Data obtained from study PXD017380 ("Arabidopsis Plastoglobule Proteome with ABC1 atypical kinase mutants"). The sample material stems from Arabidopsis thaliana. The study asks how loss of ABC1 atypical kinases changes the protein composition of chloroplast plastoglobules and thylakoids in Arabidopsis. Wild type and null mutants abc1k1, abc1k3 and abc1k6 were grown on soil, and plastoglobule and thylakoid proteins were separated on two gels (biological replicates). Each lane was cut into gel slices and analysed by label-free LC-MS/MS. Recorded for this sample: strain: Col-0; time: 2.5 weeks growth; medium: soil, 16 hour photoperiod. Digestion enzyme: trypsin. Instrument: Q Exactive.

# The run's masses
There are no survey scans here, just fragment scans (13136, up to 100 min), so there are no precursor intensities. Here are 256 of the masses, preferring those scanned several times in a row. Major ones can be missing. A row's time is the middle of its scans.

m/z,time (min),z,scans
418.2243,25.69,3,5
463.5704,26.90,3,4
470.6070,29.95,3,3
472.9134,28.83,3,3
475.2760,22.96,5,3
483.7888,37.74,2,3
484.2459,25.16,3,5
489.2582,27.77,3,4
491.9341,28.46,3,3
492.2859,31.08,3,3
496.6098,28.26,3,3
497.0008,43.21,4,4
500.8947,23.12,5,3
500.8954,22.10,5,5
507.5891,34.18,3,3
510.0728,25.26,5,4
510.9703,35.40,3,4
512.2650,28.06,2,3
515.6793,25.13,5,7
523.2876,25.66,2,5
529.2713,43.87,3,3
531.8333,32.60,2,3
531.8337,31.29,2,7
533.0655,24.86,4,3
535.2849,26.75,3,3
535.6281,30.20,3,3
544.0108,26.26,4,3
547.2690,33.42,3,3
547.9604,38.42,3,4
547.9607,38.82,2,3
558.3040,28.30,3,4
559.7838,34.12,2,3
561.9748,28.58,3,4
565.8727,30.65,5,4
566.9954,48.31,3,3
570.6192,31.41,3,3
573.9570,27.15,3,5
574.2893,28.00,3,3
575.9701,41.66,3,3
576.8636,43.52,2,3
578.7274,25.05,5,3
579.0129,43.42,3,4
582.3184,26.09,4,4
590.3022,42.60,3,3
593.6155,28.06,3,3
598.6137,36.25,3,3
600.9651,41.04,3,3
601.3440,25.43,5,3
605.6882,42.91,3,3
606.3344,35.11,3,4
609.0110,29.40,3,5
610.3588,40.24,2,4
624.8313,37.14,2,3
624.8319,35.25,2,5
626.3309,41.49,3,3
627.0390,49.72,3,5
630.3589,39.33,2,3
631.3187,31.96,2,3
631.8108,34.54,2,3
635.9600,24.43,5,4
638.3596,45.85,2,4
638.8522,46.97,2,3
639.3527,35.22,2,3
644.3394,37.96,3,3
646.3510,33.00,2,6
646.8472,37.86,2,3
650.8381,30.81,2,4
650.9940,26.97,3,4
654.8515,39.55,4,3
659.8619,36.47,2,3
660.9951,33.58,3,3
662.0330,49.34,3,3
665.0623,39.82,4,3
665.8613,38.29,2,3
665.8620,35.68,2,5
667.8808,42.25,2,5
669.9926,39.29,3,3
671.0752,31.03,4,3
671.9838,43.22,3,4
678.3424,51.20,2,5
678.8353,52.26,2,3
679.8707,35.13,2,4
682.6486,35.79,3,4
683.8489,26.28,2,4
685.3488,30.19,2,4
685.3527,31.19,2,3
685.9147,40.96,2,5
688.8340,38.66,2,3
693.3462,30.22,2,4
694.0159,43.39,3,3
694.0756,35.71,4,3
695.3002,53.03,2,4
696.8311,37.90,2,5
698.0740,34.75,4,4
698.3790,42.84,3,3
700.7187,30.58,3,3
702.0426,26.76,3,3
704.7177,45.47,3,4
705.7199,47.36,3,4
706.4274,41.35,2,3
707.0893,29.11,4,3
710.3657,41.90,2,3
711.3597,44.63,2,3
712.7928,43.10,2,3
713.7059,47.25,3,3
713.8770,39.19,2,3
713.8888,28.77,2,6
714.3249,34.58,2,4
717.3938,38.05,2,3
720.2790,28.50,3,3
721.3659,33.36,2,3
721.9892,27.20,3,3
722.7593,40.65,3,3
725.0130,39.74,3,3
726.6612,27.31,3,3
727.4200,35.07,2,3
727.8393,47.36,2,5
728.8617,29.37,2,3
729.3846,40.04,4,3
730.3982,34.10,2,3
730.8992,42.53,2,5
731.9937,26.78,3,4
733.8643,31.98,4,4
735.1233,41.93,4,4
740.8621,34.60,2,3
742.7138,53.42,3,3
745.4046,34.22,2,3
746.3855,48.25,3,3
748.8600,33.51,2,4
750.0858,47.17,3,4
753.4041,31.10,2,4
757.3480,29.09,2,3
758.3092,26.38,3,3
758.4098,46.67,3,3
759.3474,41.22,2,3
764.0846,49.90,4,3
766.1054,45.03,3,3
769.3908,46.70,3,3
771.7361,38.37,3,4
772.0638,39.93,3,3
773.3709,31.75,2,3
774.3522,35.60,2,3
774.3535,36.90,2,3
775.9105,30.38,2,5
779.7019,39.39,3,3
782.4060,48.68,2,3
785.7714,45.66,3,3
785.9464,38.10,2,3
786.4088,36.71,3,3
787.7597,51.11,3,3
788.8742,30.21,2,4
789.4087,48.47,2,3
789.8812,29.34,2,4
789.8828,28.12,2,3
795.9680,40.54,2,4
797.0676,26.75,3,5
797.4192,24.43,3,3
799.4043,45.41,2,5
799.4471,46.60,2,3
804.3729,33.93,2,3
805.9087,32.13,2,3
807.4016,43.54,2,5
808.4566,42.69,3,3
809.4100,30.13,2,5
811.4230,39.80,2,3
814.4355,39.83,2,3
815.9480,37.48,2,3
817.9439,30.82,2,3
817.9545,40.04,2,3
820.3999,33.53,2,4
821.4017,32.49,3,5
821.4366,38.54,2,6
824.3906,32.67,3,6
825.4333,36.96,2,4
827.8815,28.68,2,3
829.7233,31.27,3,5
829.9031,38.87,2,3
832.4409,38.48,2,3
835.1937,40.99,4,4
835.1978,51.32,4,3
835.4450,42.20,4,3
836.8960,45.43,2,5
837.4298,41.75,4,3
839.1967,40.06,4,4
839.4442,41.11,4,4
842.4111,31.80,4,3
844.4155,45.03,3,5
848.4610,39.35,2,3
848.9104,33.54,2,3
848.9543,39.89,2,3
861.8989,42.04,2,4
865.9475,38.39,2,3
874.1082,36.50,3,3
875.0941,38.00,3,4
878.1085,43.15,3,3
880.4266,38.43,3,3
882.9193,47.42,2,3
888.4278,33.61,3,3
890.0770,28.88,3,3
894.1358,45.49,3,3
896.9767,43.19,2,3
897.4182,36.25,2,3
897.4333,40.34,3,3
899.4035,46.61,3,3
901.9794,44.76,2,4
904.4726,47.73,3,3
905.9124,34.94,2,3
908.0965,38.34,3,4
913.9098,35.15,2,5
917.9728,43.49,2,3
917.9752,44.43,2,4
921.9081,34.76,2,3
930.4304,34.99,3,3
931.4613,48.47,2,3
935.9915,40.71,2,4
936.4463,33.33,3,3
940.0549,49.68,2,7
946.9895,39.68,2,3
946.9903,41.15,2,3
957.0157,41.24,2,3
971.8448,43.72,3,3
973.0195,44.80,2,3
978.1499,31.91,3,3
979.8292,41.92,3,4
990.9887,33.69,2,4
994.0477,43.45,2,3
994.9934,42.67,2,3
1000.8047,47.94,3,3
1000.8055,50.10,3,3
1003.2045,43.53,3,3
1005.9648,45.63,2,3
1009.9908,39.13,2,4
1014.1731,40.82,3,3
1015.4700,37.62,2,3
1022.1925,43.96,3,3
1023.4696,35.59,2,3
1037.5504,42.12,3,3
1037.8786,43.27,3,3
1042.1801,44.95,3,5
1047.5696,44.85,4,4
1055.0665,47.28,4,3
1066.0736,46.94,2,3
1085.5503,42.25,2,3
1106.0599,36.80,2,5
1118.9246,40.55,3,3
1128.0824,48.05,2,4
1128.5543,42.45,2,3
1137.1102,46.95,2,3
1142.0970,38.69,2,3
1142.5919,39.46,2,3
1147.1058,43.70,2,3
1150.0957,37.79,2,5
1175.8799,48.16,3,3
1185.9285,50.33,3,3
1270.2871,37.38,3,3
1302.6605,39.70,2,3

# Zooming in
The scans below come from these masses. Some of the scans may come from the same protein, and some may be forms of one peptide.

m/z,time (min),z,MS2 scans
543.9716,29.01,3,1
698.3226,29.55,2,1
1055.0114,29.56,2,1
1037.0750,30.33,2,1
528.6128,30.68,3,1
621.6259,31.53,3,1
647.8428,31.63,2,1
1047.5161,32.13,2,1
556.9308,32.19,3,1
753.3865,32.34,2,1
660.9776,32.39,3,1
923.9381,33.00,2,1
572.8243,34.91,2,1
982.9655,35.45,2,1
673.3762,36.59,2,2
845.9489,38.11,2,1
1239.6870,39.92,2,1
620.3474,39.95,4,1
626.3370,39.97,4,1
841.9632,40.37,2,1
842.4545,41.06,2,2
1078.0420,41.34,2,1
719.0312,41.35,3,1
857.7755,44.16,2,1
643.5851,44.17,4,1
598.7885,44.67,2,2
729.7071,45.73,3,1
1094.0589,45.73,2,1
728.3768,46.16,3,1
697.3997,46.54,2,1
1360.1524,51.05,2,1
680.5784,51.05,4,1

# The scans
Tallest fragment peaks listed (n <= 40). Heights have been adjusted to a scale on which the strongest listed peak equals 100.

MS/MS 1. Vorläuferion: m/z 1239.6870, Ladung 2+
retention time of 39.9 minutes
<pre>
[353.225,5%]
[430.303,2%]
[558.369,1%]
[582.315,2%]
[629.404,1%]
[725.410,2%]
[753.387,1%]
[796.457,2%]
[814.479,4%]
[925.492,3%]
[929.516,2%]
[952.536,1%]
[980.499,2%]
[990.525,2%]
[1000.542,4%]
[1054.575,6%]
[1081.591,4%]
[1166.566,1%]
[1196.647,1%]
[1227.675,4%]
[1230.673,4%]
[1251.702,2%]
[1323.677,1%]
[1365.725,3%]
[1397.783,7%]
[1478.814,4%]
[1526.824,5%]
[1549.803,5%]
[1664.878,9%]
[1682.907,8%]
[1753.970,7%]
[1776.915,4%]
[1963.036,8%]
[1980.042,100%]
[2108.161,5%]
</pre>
Matched peaks: {"y(4)": 430.30, "y(5) +Q": 558.37, "y(6) +A": 629.40, "y(8) +NA": 814.48, "y(9) +D": 929.52, "y(10) +A": 1000.54, "y(12) +NI": 1227.68, "y(14) +GL": 1397.78, "y(15) +E": 1526.82, "y(17) +GV": 1682.91, "y(18) +A": 1753.97, "y(20) +PE": 1980.04, "y(20)^2+": 990.53, "y(21) +K": 2108.16, "y(21)^2+": 1054.58, "b(7)": 725.41, "b(8) +A": 796.46, "b(10) +GV": 952.54, "b(11) +E": 1081.59, "b(13) +GL": 1251.70, "b(14) +N": 1365.73, "b(15) +I": 1478.81, "b(17) +AD": 1664.88, "b(19)^2+ +NA": 925.49, "y(20)-17": 1963.04, "b(4)-18": 353.23, "precursor-18^2+": 1230.67}
Call: AVSIKPEAGVEGLNIADNAAQLIGK
Estimated probability: 99%
Source protein: Cysteine synthase, chloroplastic/chromoplastic (OASB, P47999)

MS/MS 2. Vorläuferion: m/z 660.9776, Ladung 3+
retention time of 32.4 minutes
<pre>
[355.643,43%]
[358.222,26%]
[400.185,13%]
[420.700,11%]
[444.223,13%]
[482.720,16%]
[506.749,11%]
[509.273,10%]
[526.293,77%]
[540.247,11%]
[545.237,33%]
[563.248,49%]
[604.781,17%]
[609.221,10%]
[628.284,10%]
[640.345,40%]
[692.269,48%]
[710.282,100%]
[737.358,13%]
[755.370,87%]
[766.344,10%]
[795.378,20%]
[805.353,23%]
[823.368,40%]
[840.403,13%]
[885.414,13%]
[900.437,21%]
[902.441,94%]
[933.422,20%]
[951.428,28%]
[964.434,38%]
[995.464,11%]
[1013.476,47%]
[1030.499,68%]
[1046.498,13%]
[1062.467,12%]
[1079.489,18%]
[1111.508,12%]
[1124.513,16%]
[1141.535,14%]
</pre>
Matched peaks: {"y(6)": 640.35, "y(7) +D": 755.37, "y(8) +F": 902.44, "y(9) +Q": 1030.50, "b(4)": 400.19, "b(5) +Y": 563.25, "b(6) +M(ox)": 710.28, "b(7) +L": 823.37, "b(8) +Q": 951.43, "b(9) +Q": 1079.49, "y(5)-17": 509.27, "y(7)-18": 737.36, "y(8)-17": 885.41, "y(9)-17": 1013.48, "y(9)-18^2+": 506.75, "y(10)-17": 1141.54, "b(5)-18": 545.24, "b(6)-18": 692.27, "b(7)-18": 805.35, "b(8)-18": 933.42, "b(9)-17": 1062.47, "a(7)": 795.38}
Call: TPNSYM(ox)LQQFDNPANPK
Estimated probability: 99%
Source protein: Cysteine synthase, chloroplastic/chromoplastic (OASB, P47999)

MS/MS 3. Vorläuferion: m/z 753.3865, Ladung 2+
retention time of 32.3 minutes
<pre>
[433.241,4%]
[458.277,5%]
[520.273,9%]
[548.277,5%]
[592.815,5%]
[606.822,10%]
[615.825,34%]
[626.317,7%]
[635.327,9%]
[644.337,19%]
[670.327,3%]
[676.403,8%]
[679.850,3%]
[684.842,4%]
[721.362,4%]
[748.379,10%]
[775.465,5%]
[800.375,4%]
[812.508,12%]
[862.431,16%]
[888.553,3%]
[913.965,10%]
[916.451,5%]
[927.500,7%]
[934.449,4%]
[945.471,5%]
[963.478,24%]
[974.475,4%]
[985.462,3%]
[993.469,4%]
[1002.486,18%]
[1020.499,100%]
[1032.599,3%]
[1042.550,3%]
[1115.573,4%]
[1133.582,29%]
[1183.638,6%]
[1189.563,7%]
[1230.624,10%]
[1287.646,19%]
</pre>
Matched peaks: {"y(4)": 433.24, "y(5) +S": 520.27, "y(7) +S(fo)I": 748.38, "y(8) +N": 862.43, "y(9) +T": 963.48, "y(10) +G": 1020.50, "y(11) +L": 1133.58, "y(12) +P": 1230.62, "y(12)^2+": 615.83, "y(13) +G": 1287.65, "y(14)^2+ +A": 679.85, "b(7)": 644.34, "y(9)-18": 945.47, "y(10)-18": 1002.49, "y(11)-18": 1115.57, "y(12)-18^2+": 606.82, "y(13)-18^2+": 635.33}
Call: FAGPLGTNS(fo)ISTNAK
Estimated probability: 70%
Other contenders: FAGPLGTNSIS(fo)TNAK (confidence 15%)
Source protein: Probable plastid-lipid-associated protein 2, chloroplastic (PAP2, O49629)

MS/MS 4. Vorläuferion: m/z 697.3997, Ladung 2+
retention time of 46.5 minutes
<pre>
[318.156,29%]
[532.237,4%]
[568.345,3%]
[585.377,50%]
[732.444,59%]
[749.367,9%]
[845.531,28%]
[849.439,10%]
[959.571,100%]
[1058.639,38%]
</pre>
Matched peaks: {"y(5)": 585.38, "y(6) +F": 732.44, "y(7) +L": 845.53, "y(8) +N": 959.57, "y(9) +V": 1058.64, "y(5)-17": 568.35, "b(5)-17": 532.24}
Call: TSFVNLFPLLSR
Estimated probability: 90%
Source protein: Probable plastid-lipid-associated protein 2, chloroplastic (PAP2, O49629)

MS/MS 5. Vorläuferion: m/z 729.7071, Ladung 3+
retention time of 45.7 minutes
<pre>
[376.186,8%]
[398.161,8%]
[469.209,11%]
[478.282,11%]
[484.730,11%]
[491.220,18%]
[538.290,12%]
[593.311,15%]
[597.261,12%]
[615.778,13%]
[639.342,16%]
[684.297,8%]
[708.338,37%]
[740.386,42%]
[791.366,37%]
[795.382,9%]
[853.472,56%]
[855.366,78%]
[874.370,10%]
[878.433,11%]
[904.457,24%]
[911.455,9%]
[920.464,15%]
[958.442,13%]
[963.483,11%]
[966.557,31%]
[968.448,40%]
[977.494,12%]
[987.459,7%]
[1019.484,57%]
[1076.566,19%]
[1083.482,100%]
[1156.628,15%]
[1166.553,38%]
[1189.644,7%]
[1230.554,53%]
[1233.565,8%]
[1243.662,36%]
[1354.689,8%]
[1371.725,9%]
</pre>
Matched peaks: {"y(4)": 538.29, "y(5) +T": 639.34, "y(6) +T": 740.39, "y(7) +L": 853.47, "y(8) +L": 966.56, "y(9) +W(kyn)": 1156.63, "y(10) +S": 1243.66, "y(11) +Q": 1371.73, "y(16)^2+": 920.46, "y(11)-17": 1354.69, "y(16)-18^2+": 911.46, "PADNA internal": 469.21, "PADNAQ internal": 597.26}
Call: FSLPADNAQSW(kyn)LLTTYLDK
Estimated probability: 90%
Source protein: Probable plastid-lipid-associated protein 2, chloroplastic (PAP2, O49629)

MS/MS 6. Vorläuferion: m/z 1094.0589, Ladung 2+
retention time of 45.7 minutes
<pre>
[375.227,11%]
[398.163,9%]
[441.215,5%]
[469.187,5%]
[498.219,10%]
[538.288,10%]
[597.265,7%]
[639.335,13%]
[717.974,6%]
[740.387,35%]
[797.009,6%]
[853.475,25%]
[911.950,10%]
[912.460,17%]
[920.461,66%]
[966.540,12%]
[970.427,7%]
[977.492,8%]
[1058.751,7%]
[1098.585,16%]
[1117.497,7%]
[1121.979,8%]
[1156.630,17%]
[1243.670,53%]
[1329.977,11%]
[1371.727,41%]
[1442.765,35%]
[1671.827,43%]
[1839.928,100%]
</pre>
Same neutral mass as scan 5, in a different charge state and at about the same time. The peaks in common include scan 5's y(5), y(6), y(7), y(8), y(9), y(10), y(11) and y(16)^2+.
Matched peaks: {"y(3) +LDK": 375.23, "y(4) +Y": 538.29, "y(5) +T": 639.34, "y(6) +T": 740.39, "y(7) +L": 853.48, "y(8) +L": 966.54, "y(9) +W(kyn)": 1156.63, "y(10) +S": 1243.67, "y(11) +Q": 1371.73, "y(12) +A": 1442.77, "y(14) +DN": 1671.83, "y(16) +PA": 1839.93, "y(16)^2+": 920.46, "y(16)-17^2+": 911.95, "PADNAQ internal": 597.27, "y(16)-17^2+ iso1": 912.46}
Call: FSLPADNAQSW(kyn)LLTTYLDK
Estimated probability: 90%
Source protein: Probable plastid-lipid-associated protein 2, chloroplastic (PAP2, O49629)

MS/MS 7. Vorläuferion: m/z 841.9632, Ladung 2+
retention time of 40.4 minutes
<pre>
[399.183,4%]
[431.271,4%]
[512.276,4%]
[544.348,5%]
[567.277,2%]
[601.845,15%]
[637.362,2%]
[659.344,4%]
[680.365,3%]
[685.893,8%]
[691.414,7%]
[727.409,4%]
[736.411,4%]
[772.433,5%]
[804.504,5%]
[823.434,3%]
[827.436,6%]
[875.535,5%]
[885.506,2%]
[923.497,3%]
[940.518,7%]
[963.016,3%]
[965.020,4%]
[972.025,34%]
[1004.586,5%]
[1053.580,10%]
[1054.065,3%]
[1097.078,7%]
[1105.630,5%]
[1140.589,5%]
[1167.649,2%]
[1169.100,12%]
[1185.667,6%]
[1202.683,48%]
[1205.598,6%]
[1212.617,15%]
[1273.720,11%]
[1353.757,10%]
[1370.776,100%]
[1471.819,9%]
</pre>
Matched peaks: {"y(5)": 544.35, "y(6) +F": 691.41, "y(7) +L": 804.50, "y(8) +A": 875.54, "y(9) +E": 1004.59, "y(10) +T": 1105.63, "y(11) +P": 1202.68, "y(11)^2+": 601.85, "y(12) +A": 1273.72, "y(12)^2+": 637.36, "y(13) +P": 1370.78, "y(13)^2+": 685.89, "y(14) +T": 1471.82, "y(14)^2+": 736.41, "y(11)-17": 1185.67, "y(13)-17": 1353.76, "y(14)-18^2+": 727.41, "PTEAL internal": 512.28, "PAPTEA internal": 567.28, "PTEALF internal": 659.34}
Call: NPTPAPTEALFLLNGK
Estimated probability: 99%
Source protein: Probable plastid-lipid-associated protein 2, chloroplastic (PAP2, O49629)

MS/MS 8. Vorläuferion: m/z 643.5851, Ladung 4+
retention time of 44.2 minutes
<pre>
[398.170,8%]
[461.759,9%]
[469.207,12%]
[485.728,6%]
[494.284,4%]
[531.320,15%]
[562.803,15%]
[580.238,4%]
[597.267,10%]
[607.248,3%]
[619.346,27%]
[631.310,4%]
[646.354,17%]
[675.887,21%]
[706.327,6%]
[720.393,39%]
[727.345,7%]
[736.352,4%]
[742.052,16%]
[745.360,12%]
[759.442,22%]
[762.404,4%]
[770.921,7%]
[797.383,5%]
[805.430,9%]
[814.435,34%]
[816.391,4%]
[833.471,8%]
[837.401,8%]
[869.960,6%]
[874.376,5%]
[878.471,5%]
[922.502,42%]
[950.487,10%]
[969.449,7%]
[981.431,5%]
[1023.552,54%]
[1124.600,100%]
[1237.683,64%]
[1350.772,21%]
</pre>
Compared with scan 6, this peptide measures about 384.21 Da heavier. Moved by the same mass: that scan's y(3) to 759.44 (y(6) here), y(4) to 922.50 (y(7) here), y(5) to 1023.55 (y(8) here), y(6) to 1124.60 (y(9) here), y(7) to 1237.68 (y(10) here).
Matched peaks: {"y(5)": 646.35, "y(6) +L": 759.44, "y(7) +Y": 922.50, "y(7)^2+": 461.76, "y(8) +T": 1023.55, "y(9) +T": 1124.60, "y(9)^2+": 562.80, "y(10) +L": 1237.68, "y(10)^2+": 619.35, "y(11) +L": 1350.77, "y(11)^2+": 675.89, "y(12)^2+ +W(kyn)": 770.92, "y(13)^2+ +S": 814.44, "y(14)^2+ +Q": 878.47, "y(19)^3+": 742.05, "b(6)": 631.31, "b(7) +N": 745.36, "b(8) +A": 816.39, "y(13)-18^2+": 805.43, "y(14)-17^2+": 869.96, "b(7)-18": 727.35, "PADN internal": 398.17, "PADNA internal": 469.21, "PADNAQ internal": 597.27}
Call: FSLPADNAQSW(kyn)LLTTYLDKDIR
Estimated probability: 90%
Source protein: Probable plastid-lipid-associated protein 2, chloroplastic (PAP2, O49629)

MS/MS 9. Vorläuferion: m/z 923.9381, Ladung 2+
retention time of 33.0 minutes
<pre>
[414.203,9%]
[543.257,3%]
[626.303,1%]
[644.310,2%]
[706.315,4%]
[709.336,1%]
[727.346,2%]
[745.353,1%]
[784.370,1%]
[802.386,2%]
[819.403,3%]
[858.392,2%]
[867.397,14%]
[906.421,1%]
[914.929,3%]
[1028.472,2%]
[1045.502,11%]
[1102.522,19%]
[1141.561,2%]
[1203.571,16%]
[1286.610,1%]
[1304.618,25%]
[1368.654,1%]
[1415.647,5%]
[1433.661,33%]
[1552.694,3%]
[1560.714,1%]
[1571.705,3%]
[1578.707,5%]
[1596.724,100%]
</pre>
Matched peaks: {"y(5)": 706.32, "y(6) +I": 819.40, "y(8) +PE": 1045.50, "y(9) +G": 1102.52, "y(10) +T": 1203.57, "y(11) +T": 1304.62, "y(12) +E": 1433.66, "y(13) +Y": 1596.72, "y(14)^2+ +H": 867.40, "b(4)": 543.26, "b(5) +T": 644.31, "b(6) +T": 745.35, "b(7) +G": 802.39, "b(9) +PE": 1028.47, "b(10) +I": 1141.56, "b(13) +WED": 1571.71, "y(11)-18": 1286.61, "y(12)-18": 1415.65, "y(13)-18": 1578.71, "y(14)-18^2+": 858.39, "b(5)-18": 626.30, "b(6)-18": 727.35, "b(7)-18": 784.37, "precursor-18^2+": 914.93}
Call: IHYETTGPEIWEDTR
Estimated probability: 99%
Source protein: Cysteine synthase, chloroplastic/chromoplastic (OASB, P47999)

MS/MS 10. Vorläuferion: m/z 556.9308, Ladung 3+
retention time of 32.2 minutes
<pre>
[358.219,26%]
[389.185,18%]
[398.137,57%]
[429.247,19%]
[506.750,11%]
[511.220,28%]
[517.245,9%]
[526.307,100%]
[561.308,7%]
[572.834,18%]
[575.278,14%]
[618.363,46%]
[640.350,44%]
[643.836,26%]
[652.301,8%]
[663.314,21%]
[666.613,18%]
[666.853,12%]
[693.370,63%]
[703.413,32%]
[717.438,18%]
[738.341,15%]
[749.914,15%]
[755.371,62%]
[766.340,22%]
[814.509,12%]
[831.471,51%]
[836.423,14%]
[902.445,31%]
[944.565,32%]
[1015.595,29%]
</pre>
Compared with scan 2, the neutral mass is about 312.14 Da lighter. Shared peaks include that scan's y(6), y(7) and y(8). Moved by the same mass: scan 2's b(6) to 398.14 (b(3) here), b(7) to 511.22 (b(4) here).
Matched peaks: {"y(4)": 429.25, "y(5) +P": 526.31, "y(6) +N": 640.35, "y(7) +D": 755.37, "y(8) +F": 902.45, "b(3) +SYM(ox)": 398.14, "b(4) +L": 511.22, "y(7)-17": 738.34, "y(9)-18^2+": 506.75, "M(ox)LQ internal": 389.19, "M(ox)LQQ internal": 517.25}
Call: SYM(ox)LQQFDNPANPK
Estimated probability: 99%
Source protein: Cysteine synthase, chloroplastic/chromoplastic (OASB, P47999)

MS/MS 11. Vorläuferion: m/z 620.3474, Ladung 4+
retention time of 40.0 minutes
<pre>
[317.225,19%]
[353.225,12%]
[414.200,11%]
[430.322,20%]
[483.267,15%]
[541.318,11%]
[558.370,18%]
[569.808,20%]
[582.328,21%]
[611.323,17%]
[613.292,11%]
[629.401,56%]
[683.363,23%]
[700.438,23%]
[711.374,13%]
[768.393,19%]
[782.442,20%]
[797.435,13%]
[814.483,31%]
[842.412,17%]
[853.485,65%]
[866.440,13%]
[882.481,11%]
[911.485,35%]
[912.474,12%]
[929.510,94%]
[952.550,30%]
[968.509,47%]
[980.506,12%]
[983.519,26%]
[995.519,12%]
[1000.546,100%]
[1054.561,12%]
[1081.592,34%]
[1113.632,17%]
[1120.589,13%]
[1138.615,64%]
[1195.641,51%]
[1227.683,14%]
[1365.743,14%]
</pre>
Same neutral mass as scan 1, in a different charge state and at about the same time. The peaks in common include scan 1's b(10), b(11), b(14), y(6), y(8), y(9), y(10) and y(12).
Matched peaks: {"y(6)": 629.40, "y(7) +A": 700.44, "y(8) +N": 814.48, "y(9) +D": 929.51, "y(10) +A": 1000.55, "y(11) +I": 1113.63, "y(12) +N": 1227.68, "b(9)": 853.49, "b(10) +V": 952.55, "b(11) +E": 1081.59, "b(12) +G": 1138.62, "b(12)^2+": 569.81, "b(14) +LN": 1365.74, "y(9)-17": 912.47, "y(10)-17": 983.52, "EGLN internal": 414.20}
Call: AVSIKPEAGVEGLNIADNAAQLIGK
Estimated probability: 99%
Source protein: Cysteine synthase, chloroplastic/chromoplastic (OASB, P47999)

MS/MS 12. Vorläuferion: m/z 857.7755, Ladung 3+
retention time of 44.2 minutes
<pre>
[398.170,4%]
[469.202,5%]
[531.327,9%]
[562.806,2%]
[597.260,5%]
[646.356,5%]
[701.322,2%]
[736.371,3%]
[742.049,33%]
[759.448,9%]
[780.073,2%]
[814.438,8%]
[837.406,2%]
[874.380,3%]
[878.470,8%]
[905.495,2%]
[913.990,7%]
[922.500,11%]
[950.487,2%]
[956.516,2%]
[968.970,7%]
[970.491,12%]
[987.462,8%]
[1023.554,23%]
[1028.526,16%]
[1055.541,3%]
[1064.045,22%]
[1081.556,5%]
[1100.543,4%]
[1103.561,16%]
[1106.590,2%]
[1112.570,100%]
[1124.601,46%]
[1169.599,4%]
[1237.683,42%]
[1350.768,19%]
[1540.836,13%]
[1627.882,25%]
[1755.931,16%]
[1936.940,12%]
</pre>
Same neutral mass as scan 8, in a different charge state and at about the same time. The peaks in common include that scan's y(8), y(9), y(9)^2+, y(10), y(11), y(13)^2+, y(14)^2+ and y(19)^3+.
Matched peaks: {"y(4)": 531.33, "y(5) +D": 646.36, "y(7) +YL": 922.50, "y(8) +T": 1023.55, "y(9) +T": 1124.60, "y(9)^2+": 562.81, "y(10) +L": 1237.68, "y(11) +L": 1350.77, "y(12) +W(kyn)": 1540.84, "y(13) +S": 1627.88, "y(13)^2+": 814.44, "y(14) +Q": 1755.93, "y(14)^2+": 878.47, "y(15)^2+ +A": 913.99, "y(17)^2+ +DN": 1028.53, "y(18)^2+ +A": 1064.05, "y(19)^2+ +P": 1112.57, "y(19)^3+": 742.05, "y(9)-18": 1106.59, "y(19)-18^2+": 1103.56, "PADN internal": 398.17}
Call: FSLPADNAQSW(kyn)LLTTYLDKDIR
Estimated probability: 90%
Source protein: Probable plastid-lipid-associated protein 2, chloroplastic (PAP2, O49629)

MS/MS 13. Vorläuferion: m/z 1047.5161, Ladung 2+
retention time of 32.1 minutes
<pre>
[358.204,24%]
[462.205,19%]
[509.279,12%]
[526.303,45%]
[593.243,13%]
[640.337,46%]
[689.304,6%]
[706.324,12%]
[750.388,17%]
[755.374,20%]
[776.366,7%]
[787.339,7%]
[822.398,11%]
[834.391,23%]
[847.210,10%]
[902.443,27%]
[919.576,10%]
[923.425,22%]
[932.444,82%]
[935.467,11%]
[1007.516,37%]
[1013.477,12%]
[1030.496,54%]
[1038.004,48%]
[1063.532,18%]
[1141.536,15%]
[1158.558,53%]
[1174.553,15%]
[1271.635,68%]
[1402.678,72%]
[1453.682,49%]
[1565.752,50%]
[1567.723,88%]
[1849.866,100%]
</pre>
Matched peaks: {"y(3) +NPK": 358.20, "y(5) +PA": 526.30, "y(6) +N": 640.34, "y(7) +D": 755.37, "y(8) +F": 902.44, "y(9) +Q": 1030.50, "y(10) +Q": 1158.56, "y(11) +L": 1271.64, "y(12) +M": 1402.68, "y(13) +Y": 1565.75, "y(16)^2+ +PNS": 932.44, "b(8)": 935.47, "b(9) +Q": 1063.53, "b(12) +QFD": 1453.68, "b(13) +N": 1567.72, "b(16) +PAN": 1849.87, "y(5)-17": 509.28, "y(9)-17": 1013.48, "y(10)-17": 1141.54, "y(16)-18^2+": 923.43, "b(10)-17": 1174.55, "precursor-18^2+": 1038.00, "PNSYM internal": 593.24, "PNSYML internal": 706.32}
Call: KTPNSYMLQQFDNPANPK isolated at M+1
Estimated probability: 99%
Source protein: Cysteine synthase, chloroplastic/chromoplastic (OASB, P47999)

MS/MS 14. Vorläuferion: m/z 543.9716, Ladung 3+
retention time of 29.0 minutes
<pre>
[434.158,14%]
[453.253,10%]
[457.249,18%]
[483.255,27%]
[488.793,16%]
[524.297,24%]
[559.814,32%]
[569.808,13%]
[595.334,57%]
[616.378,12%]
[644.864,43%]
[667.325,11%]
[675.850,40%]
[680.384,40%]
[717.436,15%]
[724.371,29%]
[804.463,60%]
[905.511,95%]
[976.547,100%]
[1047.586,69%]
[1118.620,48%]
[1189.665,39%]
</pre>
Matched peaks: {"y(5)": 616.38, "y(6) +T": 717.44, "y(7) +S": 804.46, "y(8) +T": 905.51, "y(8)^2+": 453.25, "y(9) +A": 976.55, "y(10) +A": 1047.59, "y(10)^2+": 524.30, "y(11) +A": 1118.62, "y(11)^2+": 559.81, "y(12) +A": 1189.67, "y(12)^2+": 595.33, "y(13)^2+ +V": 644.86, "y(14)^2+ +A": 680.38}
Call: GNVAVAAAATSTEALRK
Estimated probability: 99%
Source protein: Tocopherol O-methyltransferase, chloroplastic (VTE4, Q9ZSK1)

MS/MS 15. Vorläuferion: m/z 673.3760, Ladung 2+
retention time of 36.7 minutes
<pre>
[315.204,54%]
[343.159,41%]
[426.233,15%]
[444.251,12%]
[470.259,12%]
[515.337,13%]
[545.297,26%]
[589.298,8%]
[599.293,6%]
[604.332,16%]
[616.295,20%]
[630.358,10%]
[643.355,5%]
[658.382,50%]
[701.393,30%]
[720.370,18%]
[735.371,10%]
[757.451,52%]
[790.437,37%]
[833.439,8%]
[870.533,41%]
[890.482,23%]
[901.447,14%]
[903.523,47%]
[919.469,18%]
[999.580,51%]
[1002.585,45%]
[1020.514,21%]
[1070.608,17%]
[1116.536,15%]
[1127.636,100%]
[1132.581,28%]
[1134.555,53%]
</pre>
Matched peaks: {"y(3) +PAK": 315.20, "y(4) +E": 444.25, "y(5) +T": 545.30, "y(6) +L": 658.38, "y(7) +V": 757.45, "y(8) +L": 870.53, "y(9) +E": 999.58, "y(10) +A": 1070.61, "y(11) +G": 1127.64, "b(6)": 589.30, "y(4)-18": 426.23}
Call: AFGAELVLTEPAK
Estimated probability: 99%
Source protein: Cysteine synthase, chloroplastic/chromoplastic (OASB, P47999)

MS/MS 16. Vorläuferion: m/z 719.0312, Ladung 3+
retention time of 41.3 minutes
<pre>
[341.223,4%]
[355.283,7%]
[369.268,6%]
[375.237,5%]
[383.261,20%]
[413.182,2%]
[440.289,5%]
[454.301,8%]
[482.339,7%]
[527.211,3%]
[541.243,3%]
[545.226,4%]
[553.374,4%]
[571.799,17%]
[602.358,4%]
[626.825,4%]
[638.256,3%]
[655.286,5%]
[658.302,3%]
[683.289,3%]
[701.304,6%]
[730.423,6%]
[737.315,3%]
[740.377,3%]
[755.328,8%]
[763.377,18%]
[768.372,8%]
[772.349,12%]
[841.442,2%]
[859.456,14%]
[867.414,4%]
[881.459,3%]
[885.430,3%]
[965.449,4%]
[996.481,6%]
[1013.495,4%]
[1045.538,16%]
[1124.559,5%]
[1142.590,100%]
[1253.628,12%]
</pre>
Matched peaks: {"y(5)": 602.36, "y(6) +Q": 730.42, "y(7) +E": 859.46, "y(8) +W": 1045.54, "y(9) +P": 1142.59, "y(9)^2+": 571.80, "b(8)": 772.35, "b(9) +L": 885.43, "b(10) +Q": 1013.50, "y(7)-18": 841.44, "y(10)-17": 1253.63, "y(10)-18^2+": 626.83, "b(8)-17": 755.33, "b(9)-18": 867.41, "b(10)-17": 996.48, "NIL internal": 341.22, "PWE internal": 413.18, "QPWE internal": 541.24, "PWEQN internal": 655.29, "PWEQNI internal": 768.37}
Call: NLSAGEEALQPWEQNILDK
Estimated probability: 90%
Source protein: Tocopherol O-methyltransferase, chloroplastic (VTE4, Q9ZSK1)

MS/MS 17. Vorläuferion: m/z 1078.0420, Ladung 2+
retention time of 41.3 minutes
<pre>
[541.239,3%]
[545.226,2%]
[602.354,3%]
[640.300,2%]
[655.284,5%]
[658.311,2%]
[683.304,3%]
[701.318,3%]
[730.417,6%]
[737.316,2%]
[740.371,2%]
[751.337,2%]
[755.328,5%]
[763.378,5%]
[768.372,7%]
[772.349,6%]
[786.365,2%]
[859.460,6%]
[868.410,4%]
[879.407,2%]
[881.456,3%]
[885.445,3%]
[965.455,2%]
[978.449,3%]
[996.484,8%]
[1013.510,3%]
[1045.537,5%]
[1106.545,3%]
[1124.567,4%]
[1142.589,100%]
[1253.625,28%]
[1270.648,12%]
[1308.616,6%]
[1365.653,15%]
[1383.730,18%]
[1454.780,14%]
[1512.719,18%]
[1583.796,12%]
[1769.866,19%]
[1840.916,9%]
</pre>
The same neutral mass as scan 16, in a different charge state and at about the same time. The peaks in common include scan 16's b(8), b(9), b(10), y(5), y(6), y(7), y(8) and y(9).
Matched peaks: {"y(5)": 602.35, "y(6) +Q": 730.42, "y(7) +E": 859.46, "y(8) +W": 1045.54, "y(9) +P": 1142.59, "y(10) +Q": 1270.65, "y(11) +L": 1383.73, "y(12) +A": 1454.78, "y(13) +E": 1583.80, "y(15) +GE": 1769.87, "y(16) +A": 1840.92, "b(7)": 701.32, "b(8) +A": 772.35, "b(9) +L": 885.45, "b(10) +Q": 1013.51, "y(9)-18": 1124.57, "y(10)-17": 1253.63, "b(7)-18": 683.30, "b(8)-17": 755.33, "b(9)-17": 868.41, "b(10)-17": 996.48, "PWEQN internal": 655.28, "PWEQNI internal": 768.37}
Call: NLSAGEEALQPWEQNILDK
Estimated probability: 99%
Source protein: Tocopherol O-methyltransferase, chloroplastic (VTE4, Q9ZSK1)

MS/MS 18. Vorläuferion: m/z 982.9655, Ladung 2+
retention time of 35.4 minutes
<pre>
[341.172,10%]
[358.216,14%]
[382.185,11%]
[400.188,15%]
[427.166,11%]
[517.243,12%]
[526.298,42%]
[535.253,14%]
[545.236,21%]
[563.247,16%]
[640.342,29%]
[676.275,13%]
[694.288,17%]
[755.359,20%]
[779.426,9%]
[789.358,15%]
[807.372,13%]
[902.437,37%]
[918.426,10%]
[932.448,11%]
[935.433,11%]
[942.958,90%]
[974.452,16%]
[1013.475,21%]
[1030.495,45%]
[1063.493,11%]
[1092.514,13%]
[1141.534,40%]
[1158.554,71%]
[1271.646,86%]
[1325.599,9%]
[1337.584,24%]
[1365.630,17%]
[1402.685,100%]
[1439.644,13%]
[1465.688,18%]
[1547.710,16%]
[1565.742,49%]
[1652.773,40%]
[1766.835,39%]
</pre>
Relative to scan 2, the neutral mass is about 15.99 Da lighter. Shared peaks include scan 2's b(4), b(5), y(6), y(7), y(8) and y(9). Shifted by that mass: that scan's b(6) to 694.29, b(7) to 807.37, b(8) to 935.43, b(9) to 1063.49.
Matched peaks: {"y(5)": 526.30, "y(6) +N": 640.34, "y(7) +D": 755.36, "y(8) +F": 902.44, "y(9) +Q": 1030.50, "y(10) +Q": 1158.55, "y(11) +L": 1271.65, "y(12) +M": 1402.69, "y(13) +Y": 1565.74, "y(14) +S": 1652.77, "y(15) +N": 1766.84, "y(16)^2+ +P": 932.45, "b(4)": 400.19, "b(5) +Y": 563.25, "b(6) +M": 694.29, "b(7) +L": 807.37, "b(8) +Q": 935.43, "b(9) +Q": 1063.49, "b(11) +FD": 1325.60, "b(12) +N": 1439.64, "y(9)-17": 1013.48, "y(10)-17": 1141.53, "y(13)-18": 1547.71, "b(5)-18": 545.24, "b(6)-18": 676.28, "b(7)-18": 789.36, "a(5)": 535.25, "precursor-17^2+": 974.45}
Call: TPNSYMLQQFDNPANPK
Estimated probability: 99%
Source protein: Cysteine synthase, chloroplastic/chromoplastic (OASB, P47999)

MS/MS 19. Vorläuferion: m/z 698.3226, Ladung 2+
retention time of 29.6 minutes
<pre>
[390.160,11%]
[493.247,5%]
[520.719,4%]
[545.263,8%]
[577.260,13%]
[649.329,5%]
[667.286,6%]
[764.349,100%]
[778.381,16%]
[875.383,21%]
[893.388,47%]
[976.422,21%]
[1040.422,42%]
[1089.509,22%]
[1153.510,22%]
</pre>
Matched peaks: {"y(4)": 493.25, "y(5) +C(pam)": 667.29, "y(6) +P": 764.35, "y(7) +E": 893.39, "y(8) +M(ox)": 1040.42, "y(8)^2+": 520.72, "y(9) +I": 1153.51, "y(9)^2+": 577.26, "y(7)-18": 875.38, "y(8)-64": 976.42, "y(9)-64": 1089.51, "y(9)-64^2+": 545.26}
Call: LEIM(ox)EPC(pam)C(cam)SVK
Estimated probability: 90%
Source protein: Cysteine synthase, chloroplastic/chromoplastic (OASB, P47999) (or a close relative)

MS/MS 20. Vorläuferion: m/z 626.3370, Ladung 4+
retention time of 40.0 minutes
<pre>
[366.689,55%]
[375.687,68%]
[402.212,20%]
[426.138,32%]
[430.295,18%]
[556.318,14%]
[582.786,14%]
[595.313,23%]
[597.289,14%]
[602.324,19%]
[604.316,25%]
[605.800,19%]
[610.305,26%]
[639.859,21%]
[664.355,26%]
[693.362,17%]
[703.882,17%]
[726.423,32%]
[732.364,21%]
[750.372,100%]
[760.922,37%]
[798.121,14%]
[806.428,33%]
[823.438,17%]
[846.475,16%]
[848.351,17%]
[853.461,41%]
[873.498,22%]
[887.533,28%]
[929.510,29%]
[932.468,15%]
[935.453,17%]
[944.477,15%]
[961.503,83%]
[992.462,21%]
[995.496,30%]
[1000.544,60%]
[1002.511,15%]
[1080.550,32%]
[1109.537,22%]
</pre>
Matched peaks: {"y(4)": 430.30, "y(9)": 929.51, "y(10) +A": 1000.54, "y(20)^2+": 1002.51, "b(9)": 853.46}
Call: AVSIKPEAGVEGLNIADNAAQLIGK plus an aluminium ion in place of three protons (+23.958 Da), site not determined
Estimated probability: 40%
Source protein: Cysteine synthase, chloroplastic/chromoplastic (OASB, P47999), if the peptide is right

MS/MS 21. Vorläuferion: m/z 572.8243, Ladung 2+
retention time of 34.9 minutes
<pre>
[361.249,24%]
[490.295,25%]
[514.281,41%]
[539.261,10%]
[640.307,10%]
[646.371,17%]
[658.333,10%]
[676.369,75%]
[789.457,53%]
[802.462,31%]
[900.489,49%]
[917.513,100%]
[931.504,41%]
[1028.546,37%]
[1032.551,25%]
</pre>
Matched peaks: {"y(3) +TLK": 361.25, "y(4) +E": 490.30, "y(5) +W": 676.37, "y(6) +I": 789.46, "y(7) +Q": 917.51, "y(7)-17": 900.49, "y(8)-17": 1028.55, "y(8)-18^2+": 514.28}
Call: VQQIWETLK
Estimated probability: 99%
Source protein: Membrane steroid-binding protein 2 (MSBP2, Q9M2Z4)

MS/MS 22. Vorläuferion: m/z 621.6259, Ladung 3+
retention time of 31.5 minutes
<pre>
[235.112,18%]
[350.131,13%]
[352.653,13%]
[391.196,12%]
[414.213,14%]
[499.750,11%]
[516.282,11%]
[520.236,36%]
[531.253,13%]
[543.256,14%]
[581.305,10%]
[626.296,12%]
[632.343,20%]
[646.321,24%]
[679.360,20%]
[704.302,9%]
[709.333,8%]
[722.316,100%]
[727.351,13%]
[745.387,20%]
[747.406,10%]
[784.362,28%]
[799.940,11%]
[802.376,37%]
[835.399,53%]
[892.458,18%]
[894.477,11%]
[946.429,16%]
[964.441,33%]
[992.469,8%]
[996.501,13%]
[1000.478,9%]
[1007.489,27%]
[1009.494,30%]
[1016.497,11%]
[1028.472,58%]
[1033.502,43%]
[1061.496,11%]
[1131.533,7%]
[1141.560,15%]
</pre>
Compared with scan 9, this peptide measures about 15.99 Da heavier. The peaks in common include that scan's b(4), b(7), b(9) and b(10). Shifted by that mass: that scan's y(5) to 722.32, y(6) to 835.40, y(8) to 1061.50.
Matched peaks: {"y(3) +DTR": 391.20, "y(4) +E": 520.24, "y(5) +W(ox)": 722.32, "y(6) +I": 835.40, "y(7) +E": 964.44, "y(8) +P": 1061.50, "y(8)^2+": 531.25, "b(3) +IHY": 414.21, "b(4) +E": 543.26, "b(7) +TTG": 802.38, "b(9) +PE": 1028.47, "b(10) +I": 1141.56, "y(5)-18": 704.30, "y(5)-18^2+": 352.65, "y(7)-18": 946.43, "b(5)-18": 626.30, "b(6)-18": 727.35, "b(7)-18": 784.36, "a(9)": 1000.48}
Call: IHYETTGPEIW(ox)EDTR
Estimated probability: 90%
Source protein: Cysteine synthase, chloroplastic/chromoplastic (OASB, P47999)

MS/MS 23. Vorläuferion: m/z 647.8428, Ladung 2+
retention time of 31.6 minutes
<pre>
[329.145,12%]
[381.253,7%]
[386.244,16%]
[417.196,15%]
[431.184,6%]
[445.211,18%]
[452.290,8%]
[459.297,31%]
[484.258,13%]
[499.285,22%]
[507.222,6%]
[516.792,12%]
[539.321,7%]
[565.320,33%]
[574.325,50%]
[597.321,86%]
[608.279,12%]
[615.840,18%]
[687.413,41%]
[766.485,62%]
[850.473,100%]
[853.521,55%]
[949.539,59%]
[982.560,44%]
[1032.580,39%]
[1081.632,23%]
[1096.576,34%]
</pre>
Matched peaks: {"y(4)": 459.30, "y(5) +N(deam)": 574.33, "y(6) +L": 687.41, "y(7) +Y": 850.47, "y(8) +V": 949.54, "y(9) +M(ox)": 1096.58, "y(10)^2+ +P": 597.32, "b(4)": 445.21, "b(5) +Y": 608.28, "y(9)-64": 1032.58, "y(10)-64^2+": 565.32, "N(deam)NV internal": 329.15}
Call: TPM(ox)VYLN(deam)NVVK
Estimated probability: 95%
Other contenders: TPM(ox)VYLNN(deam)VVK (confidence 5%)
Source protein: Cysteine synthase, chloroplastic/chromoplastic (OASB, P47999)

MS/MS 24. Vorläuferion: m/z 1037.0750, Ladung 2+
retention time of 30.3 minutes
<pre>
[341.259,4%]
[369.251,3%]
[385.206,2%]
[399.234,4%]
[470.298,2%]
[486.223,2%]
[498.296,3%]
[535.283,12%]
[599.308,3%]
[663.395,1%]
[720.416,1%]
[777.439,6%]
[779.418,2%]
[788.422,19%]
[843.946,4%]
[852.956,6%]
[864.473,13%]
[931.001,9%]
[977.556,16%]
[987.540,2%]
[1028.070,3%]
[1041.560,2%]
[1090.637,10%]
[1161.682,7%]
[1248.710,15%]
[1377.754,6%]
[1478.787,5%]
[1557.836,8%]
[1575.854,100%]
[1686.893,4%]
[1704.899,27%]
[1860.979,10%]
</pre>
Matched peaks: {"y(6)": 663.40, "y(7) +G": 720.42, "y(8) +G": 777.44, "y(9) +S": 864.47, "y(10) +L": 977.56, "y(11) +I": 1090.64, "y(12) +A": 1161.68, "y(13) +S": 1248.71, "y(14) +E": 1377.75, "y(15) +T": 1478.79, "y(16) +P": 1575.85, "y(16)^2+": 788.42, "y(17) +E": 1704.90, "y(17)^2+": 852.96, "y(19) +GV": 1860.98, "y(19)^2+": 931.00, "y(20)^2+ +I": 987.54, "b(4)": 369.25, "b(5) +E": 498.30, "y(16)-18": 1557.84, "y(16)-18^2+": 779.42, "y(17)-18": 1686.89, "y(17)-18^2+": 843.95, "a(5)": 470.30, "precursor-18^2+": 1028.07, "PTESA internal": 486.22, "PTESAI internal": 599.31}
Call: VIGVEPTESAILSGGKPGPHK
Estimated probability: 99%
Source protein: Cysteine synthase, chloroplastic/chromoplastic (OASB, P47999)

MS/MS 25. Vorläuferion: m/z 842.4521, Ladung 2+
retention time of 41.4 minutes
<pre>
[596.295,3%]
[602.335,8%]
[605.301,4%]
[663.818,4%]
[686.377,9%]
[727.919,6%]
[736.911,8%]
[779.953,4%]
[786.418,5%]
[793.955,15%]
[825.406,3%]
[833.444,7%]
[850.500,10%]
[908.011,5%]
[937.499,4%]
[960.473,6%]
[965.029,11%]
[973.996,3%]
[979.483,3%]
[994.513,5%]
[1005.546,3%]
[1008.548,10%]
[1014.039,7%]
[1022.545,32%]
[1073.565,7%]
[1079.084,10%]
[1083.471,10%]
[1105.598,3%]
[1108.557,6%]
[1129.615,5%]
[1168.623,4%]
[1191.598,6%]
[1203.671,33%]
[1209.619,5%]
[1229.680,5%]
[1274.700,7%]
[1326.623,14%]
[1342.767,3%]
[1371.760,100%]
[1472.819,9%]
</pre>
Matched peaks: {"y(9)": 1005.55, "y(11) +PT": 1203.67, "y(11)^2+": 602.34, "y(12) +A": 1274.70, "y(13) +P": 1371.76, "y(13)^2+": 686.38, "y(14) +T": 1472.82, "y(14)^2+": 736.91, "precursor-18^2+": 833.44}
Call: NPTPAPTEALFLLN(deam)GK
Estimated probability: 35%
Source protein: Probable plastid-lipid-associated protein 2, chloroplastic (PAP2, O49629), if the peptide is right

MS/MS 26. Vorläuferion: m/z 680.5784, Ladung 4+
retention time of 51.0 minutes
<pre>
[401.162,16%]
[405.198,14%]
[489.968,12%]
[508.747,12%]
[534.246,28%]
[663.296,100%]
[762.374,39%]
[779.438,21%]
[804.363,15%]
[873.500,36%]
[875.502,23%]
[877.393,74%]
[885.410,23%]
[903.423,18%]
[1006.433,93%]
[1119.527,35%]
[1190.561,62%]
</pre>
Matched peaks: {"y(4)": 534.25, "y(5) +E": 663.30, "y(6) +V": 762.37, "y(7) +D": 877.39, "y(8) +E": 1006.43, "y(9) +I": 1119.53, "y(10) +A": 1190.56, "b(10)": 903.42, "b(10)-18": 885.41}
Call: ATDTGEIGSALLAAEEAIEDVEETER
Estimated probability: 90%
Source protein: Probable plastid-lipid-associated protein 2, chloroplastic (PAP2, O49629)

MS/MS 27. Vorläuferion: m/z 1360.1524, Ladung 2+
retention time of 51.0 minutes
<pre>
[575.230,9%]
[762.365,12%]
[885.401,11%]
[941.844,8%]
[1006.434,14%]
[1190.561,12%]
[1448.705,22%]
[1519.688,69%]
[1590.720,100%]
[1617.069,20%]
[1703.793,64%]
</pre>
Same neutral mass as scan 26, at another charge and at about the same time. The peaks in common include that scan's y(6), y(8) and y(10).
Matched peaks: {"y(6)": 762.37, "y(8) +ED": 1006.43, "y(10) +AI": 1190.56, "y(13) +AEE": 1519.69, "y(14) +A": 1590.72, "y(15) +L": 1703.79, "b(6)": 575.23, "b(10)-18": 885.40}
Call: ATDTGEIGSALLAAEEAIEDVEETER
Estimated probability: 90%
Source protein: Probable plastid-lipid-associated protein 2, chloroplastic (PAP2, O49629)

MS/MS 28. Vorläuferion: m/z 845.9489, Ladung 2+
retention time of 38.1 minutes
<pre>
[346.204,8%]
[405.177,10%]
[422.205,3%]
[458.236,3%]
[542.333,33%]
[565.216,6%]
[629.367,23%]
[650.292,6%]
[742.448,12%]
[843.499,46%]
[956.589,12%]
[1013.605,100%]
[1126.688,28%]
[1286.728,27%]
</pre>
Matched peaks: {"y(5)": 542.33, "y(6) +S": 629.37, "y(7) +L": 742.45, "y(8) +T": 843.50, "y(9) +I": 956.59, "y(10) +G": 1013.61, "y(11) +I": 1126.69, "y(12) +C(cam)": 1286.73, "b(4)": 405.18, "b(5) +C(cam)": 565.22}
Call: FGAEC(cam)IGITLSPVQAK
Estimated probability: 99%
Source protein: Tocopherol O-methyltransferase, chloroplastic (VTE4, Q9ZSK1)

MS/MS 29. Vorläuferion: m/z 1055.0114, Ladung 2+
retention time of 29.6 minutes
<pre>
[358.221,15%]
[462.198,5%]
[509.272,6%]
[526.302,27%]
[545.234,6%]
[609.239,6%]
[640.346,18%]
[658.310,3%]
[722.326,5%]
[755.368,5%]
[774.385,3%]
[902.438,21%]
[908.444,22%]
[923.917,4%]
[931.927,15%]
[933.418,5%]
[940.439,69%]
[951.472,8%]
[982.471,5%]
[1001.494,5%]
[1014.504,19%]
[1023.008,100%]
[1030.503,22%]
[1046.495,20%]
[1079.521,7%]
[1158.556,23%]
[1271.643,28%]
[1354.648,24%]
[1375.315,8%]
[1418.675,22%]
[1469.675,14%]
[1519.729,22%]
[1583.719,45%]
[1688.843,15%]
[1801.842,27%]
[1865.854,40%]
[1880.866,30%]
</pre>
Compared with scan 2, this peptide measures about 128.10 Da heavier. Recurring here: that scan's y(6), y(7), y(8) and y(9). Moved by the same mass: that scan's b(8) to 1079.52 (b(9) here).
Matched peaks: {"y(5)": 526.30, "y(6) +N": 640.35, "y(7) +D": 755.37, "y(8) +F": 902.44, "y(9) +Q": 1030.50, "y(10) +Q": 1158.56, "y(11) +L": 1271.64, "y(12) +M(ox)": 1418.68, "y(16)^2+": 940.44, "b(9)": 1079.52, "b(11) +QF": 1354.65, "b(12) +D": 1469.68, "b(13) +N": 1583.72, "b(16) +PAN": 1865.85, "y(5)-17": 509.27, "y(16)-64^2+": 908.44, "y(16)-17^2+": 931.93, "b(7)-64": 774.39, "b(13)-64": 1519.73, "precursor-64^2+": 1023.01, "precursor-17^2+": 1046.50, "PNSY internal": 462.20, "PNSYM(ox) internal": 609.24}
Call: KTPNSYM(ox)LQQFDNPANPK
Estimated probability: 99%
Source protein: Cysteine synthase, chloroplastic/chromoplastic (OASB, P47999)

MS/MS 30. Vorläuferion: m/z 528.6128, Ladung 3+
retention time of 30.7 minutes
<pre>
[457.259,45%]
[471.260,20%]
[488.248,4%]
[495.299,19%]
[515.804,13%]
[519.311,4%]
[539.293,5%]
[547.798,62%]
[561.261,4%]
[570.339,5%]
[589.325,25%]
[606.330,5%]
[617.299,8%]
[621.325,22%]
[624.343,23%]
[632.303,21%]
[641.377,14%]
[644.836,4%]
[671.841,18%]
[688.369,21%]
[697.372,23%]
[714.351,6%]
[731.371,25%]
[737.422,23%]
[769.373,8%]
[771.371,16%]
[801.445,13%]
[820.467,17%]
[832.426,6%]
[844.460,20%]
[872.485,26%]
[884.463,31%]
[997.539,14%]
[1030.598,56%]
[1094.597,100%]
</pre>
Matched peaks: {"y(4)": 495.30, "y(5) +E": 624.34, "y(6) +I": 737.42, "y(7) +M(ox)": 884.46, "y(8) +L": 997.54, "y(9) +P": 1094.60, "y(9)^2+": 547.80, "y(10)^2+ +M(ox)": 621.33, "y(11)^2+ +T": 671.84, "y(5)-18": 606.33, "y(9)-64": 1030.60, "y(9)-64^2+": 515.80, "y(9)-17^2+": 539.29, "y(10)-64^2+": 589.33}
Call: GALTM(ox)PLM(ox)IEGYKK
Estimated probability: 99%
Source protein: Tocopherol O-methyltransferase, chloroplastic (VTE4, Q9ZSK1)

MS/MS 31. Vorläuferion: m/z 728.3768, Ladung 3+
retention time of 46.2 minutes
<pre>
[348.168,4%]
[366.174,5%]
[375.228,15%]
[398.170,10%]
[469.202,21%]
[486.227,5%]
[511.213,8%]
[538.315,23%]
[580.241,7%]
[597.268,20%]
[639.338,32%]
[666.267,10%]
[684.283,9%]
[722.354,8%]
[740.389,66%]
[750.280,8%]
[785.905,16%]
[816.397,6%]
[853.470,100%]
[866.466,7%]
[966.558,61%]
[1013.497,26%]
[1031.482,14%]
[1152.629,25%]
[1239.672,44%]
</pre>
Relative to scan 5, the neutral mass is about 3.99 Da lighter. Recurring here: scan 5's y(5), y(6), y(7) and y(8). Shifted by that mass: scan 5's y(9) to 1152.63, y(10) to 1239.67.
Matched peaks: {"y(3) +LDK": 375.23, "y(5) +TY": 639.34, "y(6) +T": 740.39, "y(7) +L": 853.47, "y(8) +L": 966.56, "y(9) +W": 1152.63, "y(10) +S": 1239.67, "b(8)": 816.40, "b(10) +QS": 1031.48, "PADN internal": 398.17, "PADNAQ internal": 597.27}
Call: FSLPADNAQSWLLTTYLDK
Estimated probability: 90%
Source protein: Probable plastid-lipid-associated protein 2, chloroplastic (PAP2, O49629)

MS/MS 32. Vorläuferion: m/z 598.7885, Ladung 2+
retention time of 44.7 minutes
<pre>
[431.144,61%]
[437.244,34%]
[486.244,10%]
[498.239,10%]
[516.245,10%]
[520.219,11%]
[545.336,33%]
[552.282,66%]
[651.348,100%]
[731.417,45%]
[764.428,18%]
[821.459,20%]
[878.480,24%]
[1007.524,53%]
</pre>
Matched peaks: {"y(5)": 545.34, "y(6) +W": 731.42, "y(7) +F": 878.48, "y(8) +E": 1007.52, "EFWG internal": 520.22}
Call: (ac)-M(ox)EFWGIEVK
Estimated probability: 99%
Source protein: Histone deacetylase HDT1 (HDT1, Q9FVE6)

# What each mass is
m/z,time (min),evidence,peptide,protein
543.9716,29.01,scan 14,GNVAVAAAATSTEALRK,VTE4
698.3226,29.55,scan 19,LEIM(ox)EPC(pam)C(cam)SVK,OASB (or a close relative)
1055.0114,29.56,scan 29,KTPNSYM(ox)LQQFDNPANPK,OASB
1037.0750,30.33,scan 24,VIGVEPTESAILSGGKPGPHK,OASB
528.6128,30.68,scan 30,GALTM(ox)PLM(ox)IEGYKK,VTE4
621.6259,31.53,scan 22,IHYETTGPEIW(ox)EDTR,OASB
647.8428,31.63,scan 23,TPM(ox)VYLN(deam)NVVK (site uncertain),OASB
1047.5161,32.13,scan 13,KTPNSYMLQQFDNPANPK isolated at M+1,OASB
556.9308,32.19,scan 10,SYM(ox)LQQFDNPANPK,OASB
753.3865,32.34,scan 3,FAGPLGTNS(fo)ISTNAK (site uncertain),PAP2
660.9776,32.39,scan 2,TPNSYM(ox)LQQFDNPANPK,OASB
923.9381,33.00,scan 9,IHYETTGPEIWEDTR,OASB
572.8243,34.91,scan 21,VQQIWETLK,MSBP2
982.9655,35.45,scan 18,TPNSYMLQQFDNPANPK,OASB
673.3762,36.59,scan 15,AFGAELVLTEPAK,OASB
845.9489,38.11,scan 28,FGAEC(cam)IGITLSPVQAK,VTE4
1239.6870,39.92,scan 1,AVSIKPEAGVEGLNIADNAAQLIGK,OASB
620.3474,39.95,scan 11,AVSIKPEAGVEGLNIADNAAQLIGK,OASB
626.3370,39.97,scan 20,AVSIKPEAGVEGLNIADNAAQLIGK with an aluminium ion in place of three protons (+23.958 Da); the site is not settled (only a guess),"OASB, if the peptide is right"
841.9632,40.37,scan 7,NPTPAPTEALFLLNGK,PAP2
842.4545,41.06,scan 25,NPTPAPTEALFLLN(deam)GK (only a guess),"PAP2, if the peptide is right"
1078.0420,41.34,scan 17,NLSAGEEALQPWEQNILDK,VTE4
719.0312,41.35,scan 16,NLSAGEEALQPWEQNILDK,VTE4
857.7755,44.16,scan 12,FSLPADNAQSW(kyn)LLTTYLDKDIR,PAP2
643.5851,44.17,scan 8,FSLPADNAQSW(kyn)LLTTYLDKDIR,PAP2
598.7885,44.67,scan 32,(ac)-M(ox)EFWGIEVK,HDT1
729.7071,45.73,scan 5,FSLPADNAQSW(kyn)LLTTYLDK,PAP2
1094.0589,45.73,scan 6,FSLPADNAQSW(kyn)LLTTYLDK,PAP2
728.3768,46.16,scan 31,FSLPADNAQSWLLTTYLDK,PAP2
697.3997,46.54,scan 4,TSFVNLFPLLSR,PAP2
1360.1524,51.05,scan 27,ATDTGEIGSALLAAEEAIEDVEETER,PAP2
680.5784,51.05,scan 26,ATDTGEIGSALLAAEEAIEDVEETER,PAP2

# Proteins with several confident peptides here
- Scans 1, 2, 9, 10, 11, 13, 15, 18, 19, 22, 23, 24 and 29: 9 peptides of Cysteine synthase, chloroplastic/chromoplastic (OASB, P47999). These scans cover residues 61-96, 106-116, 181-193, 208-240 and 272-292 of its 392 residues. 1 of the peptides could also come from a close relative. Scan 20 may belong here too.
- Scans 3, 4, 5, 6, 7, 8, 12, 26, 27 and 31: 6 peptides of Probable plastid-lipid-associated protein 2, chloroplastic (PAP2, O49629). These scans cover residues 60-85, 122-137, 143-154, 182-196 and 267-288 of its 310 residues. Scan 25 may belong here too.
- Scans 14, 16, 17, 28 and 30: 4 peptides of Tocopherol O-methyltransferase, chloroplastic (VTE4, Q9ZSK1). These scans cover residues 46-62, 148-163, 236-254 and 321-334 of its 348 residues.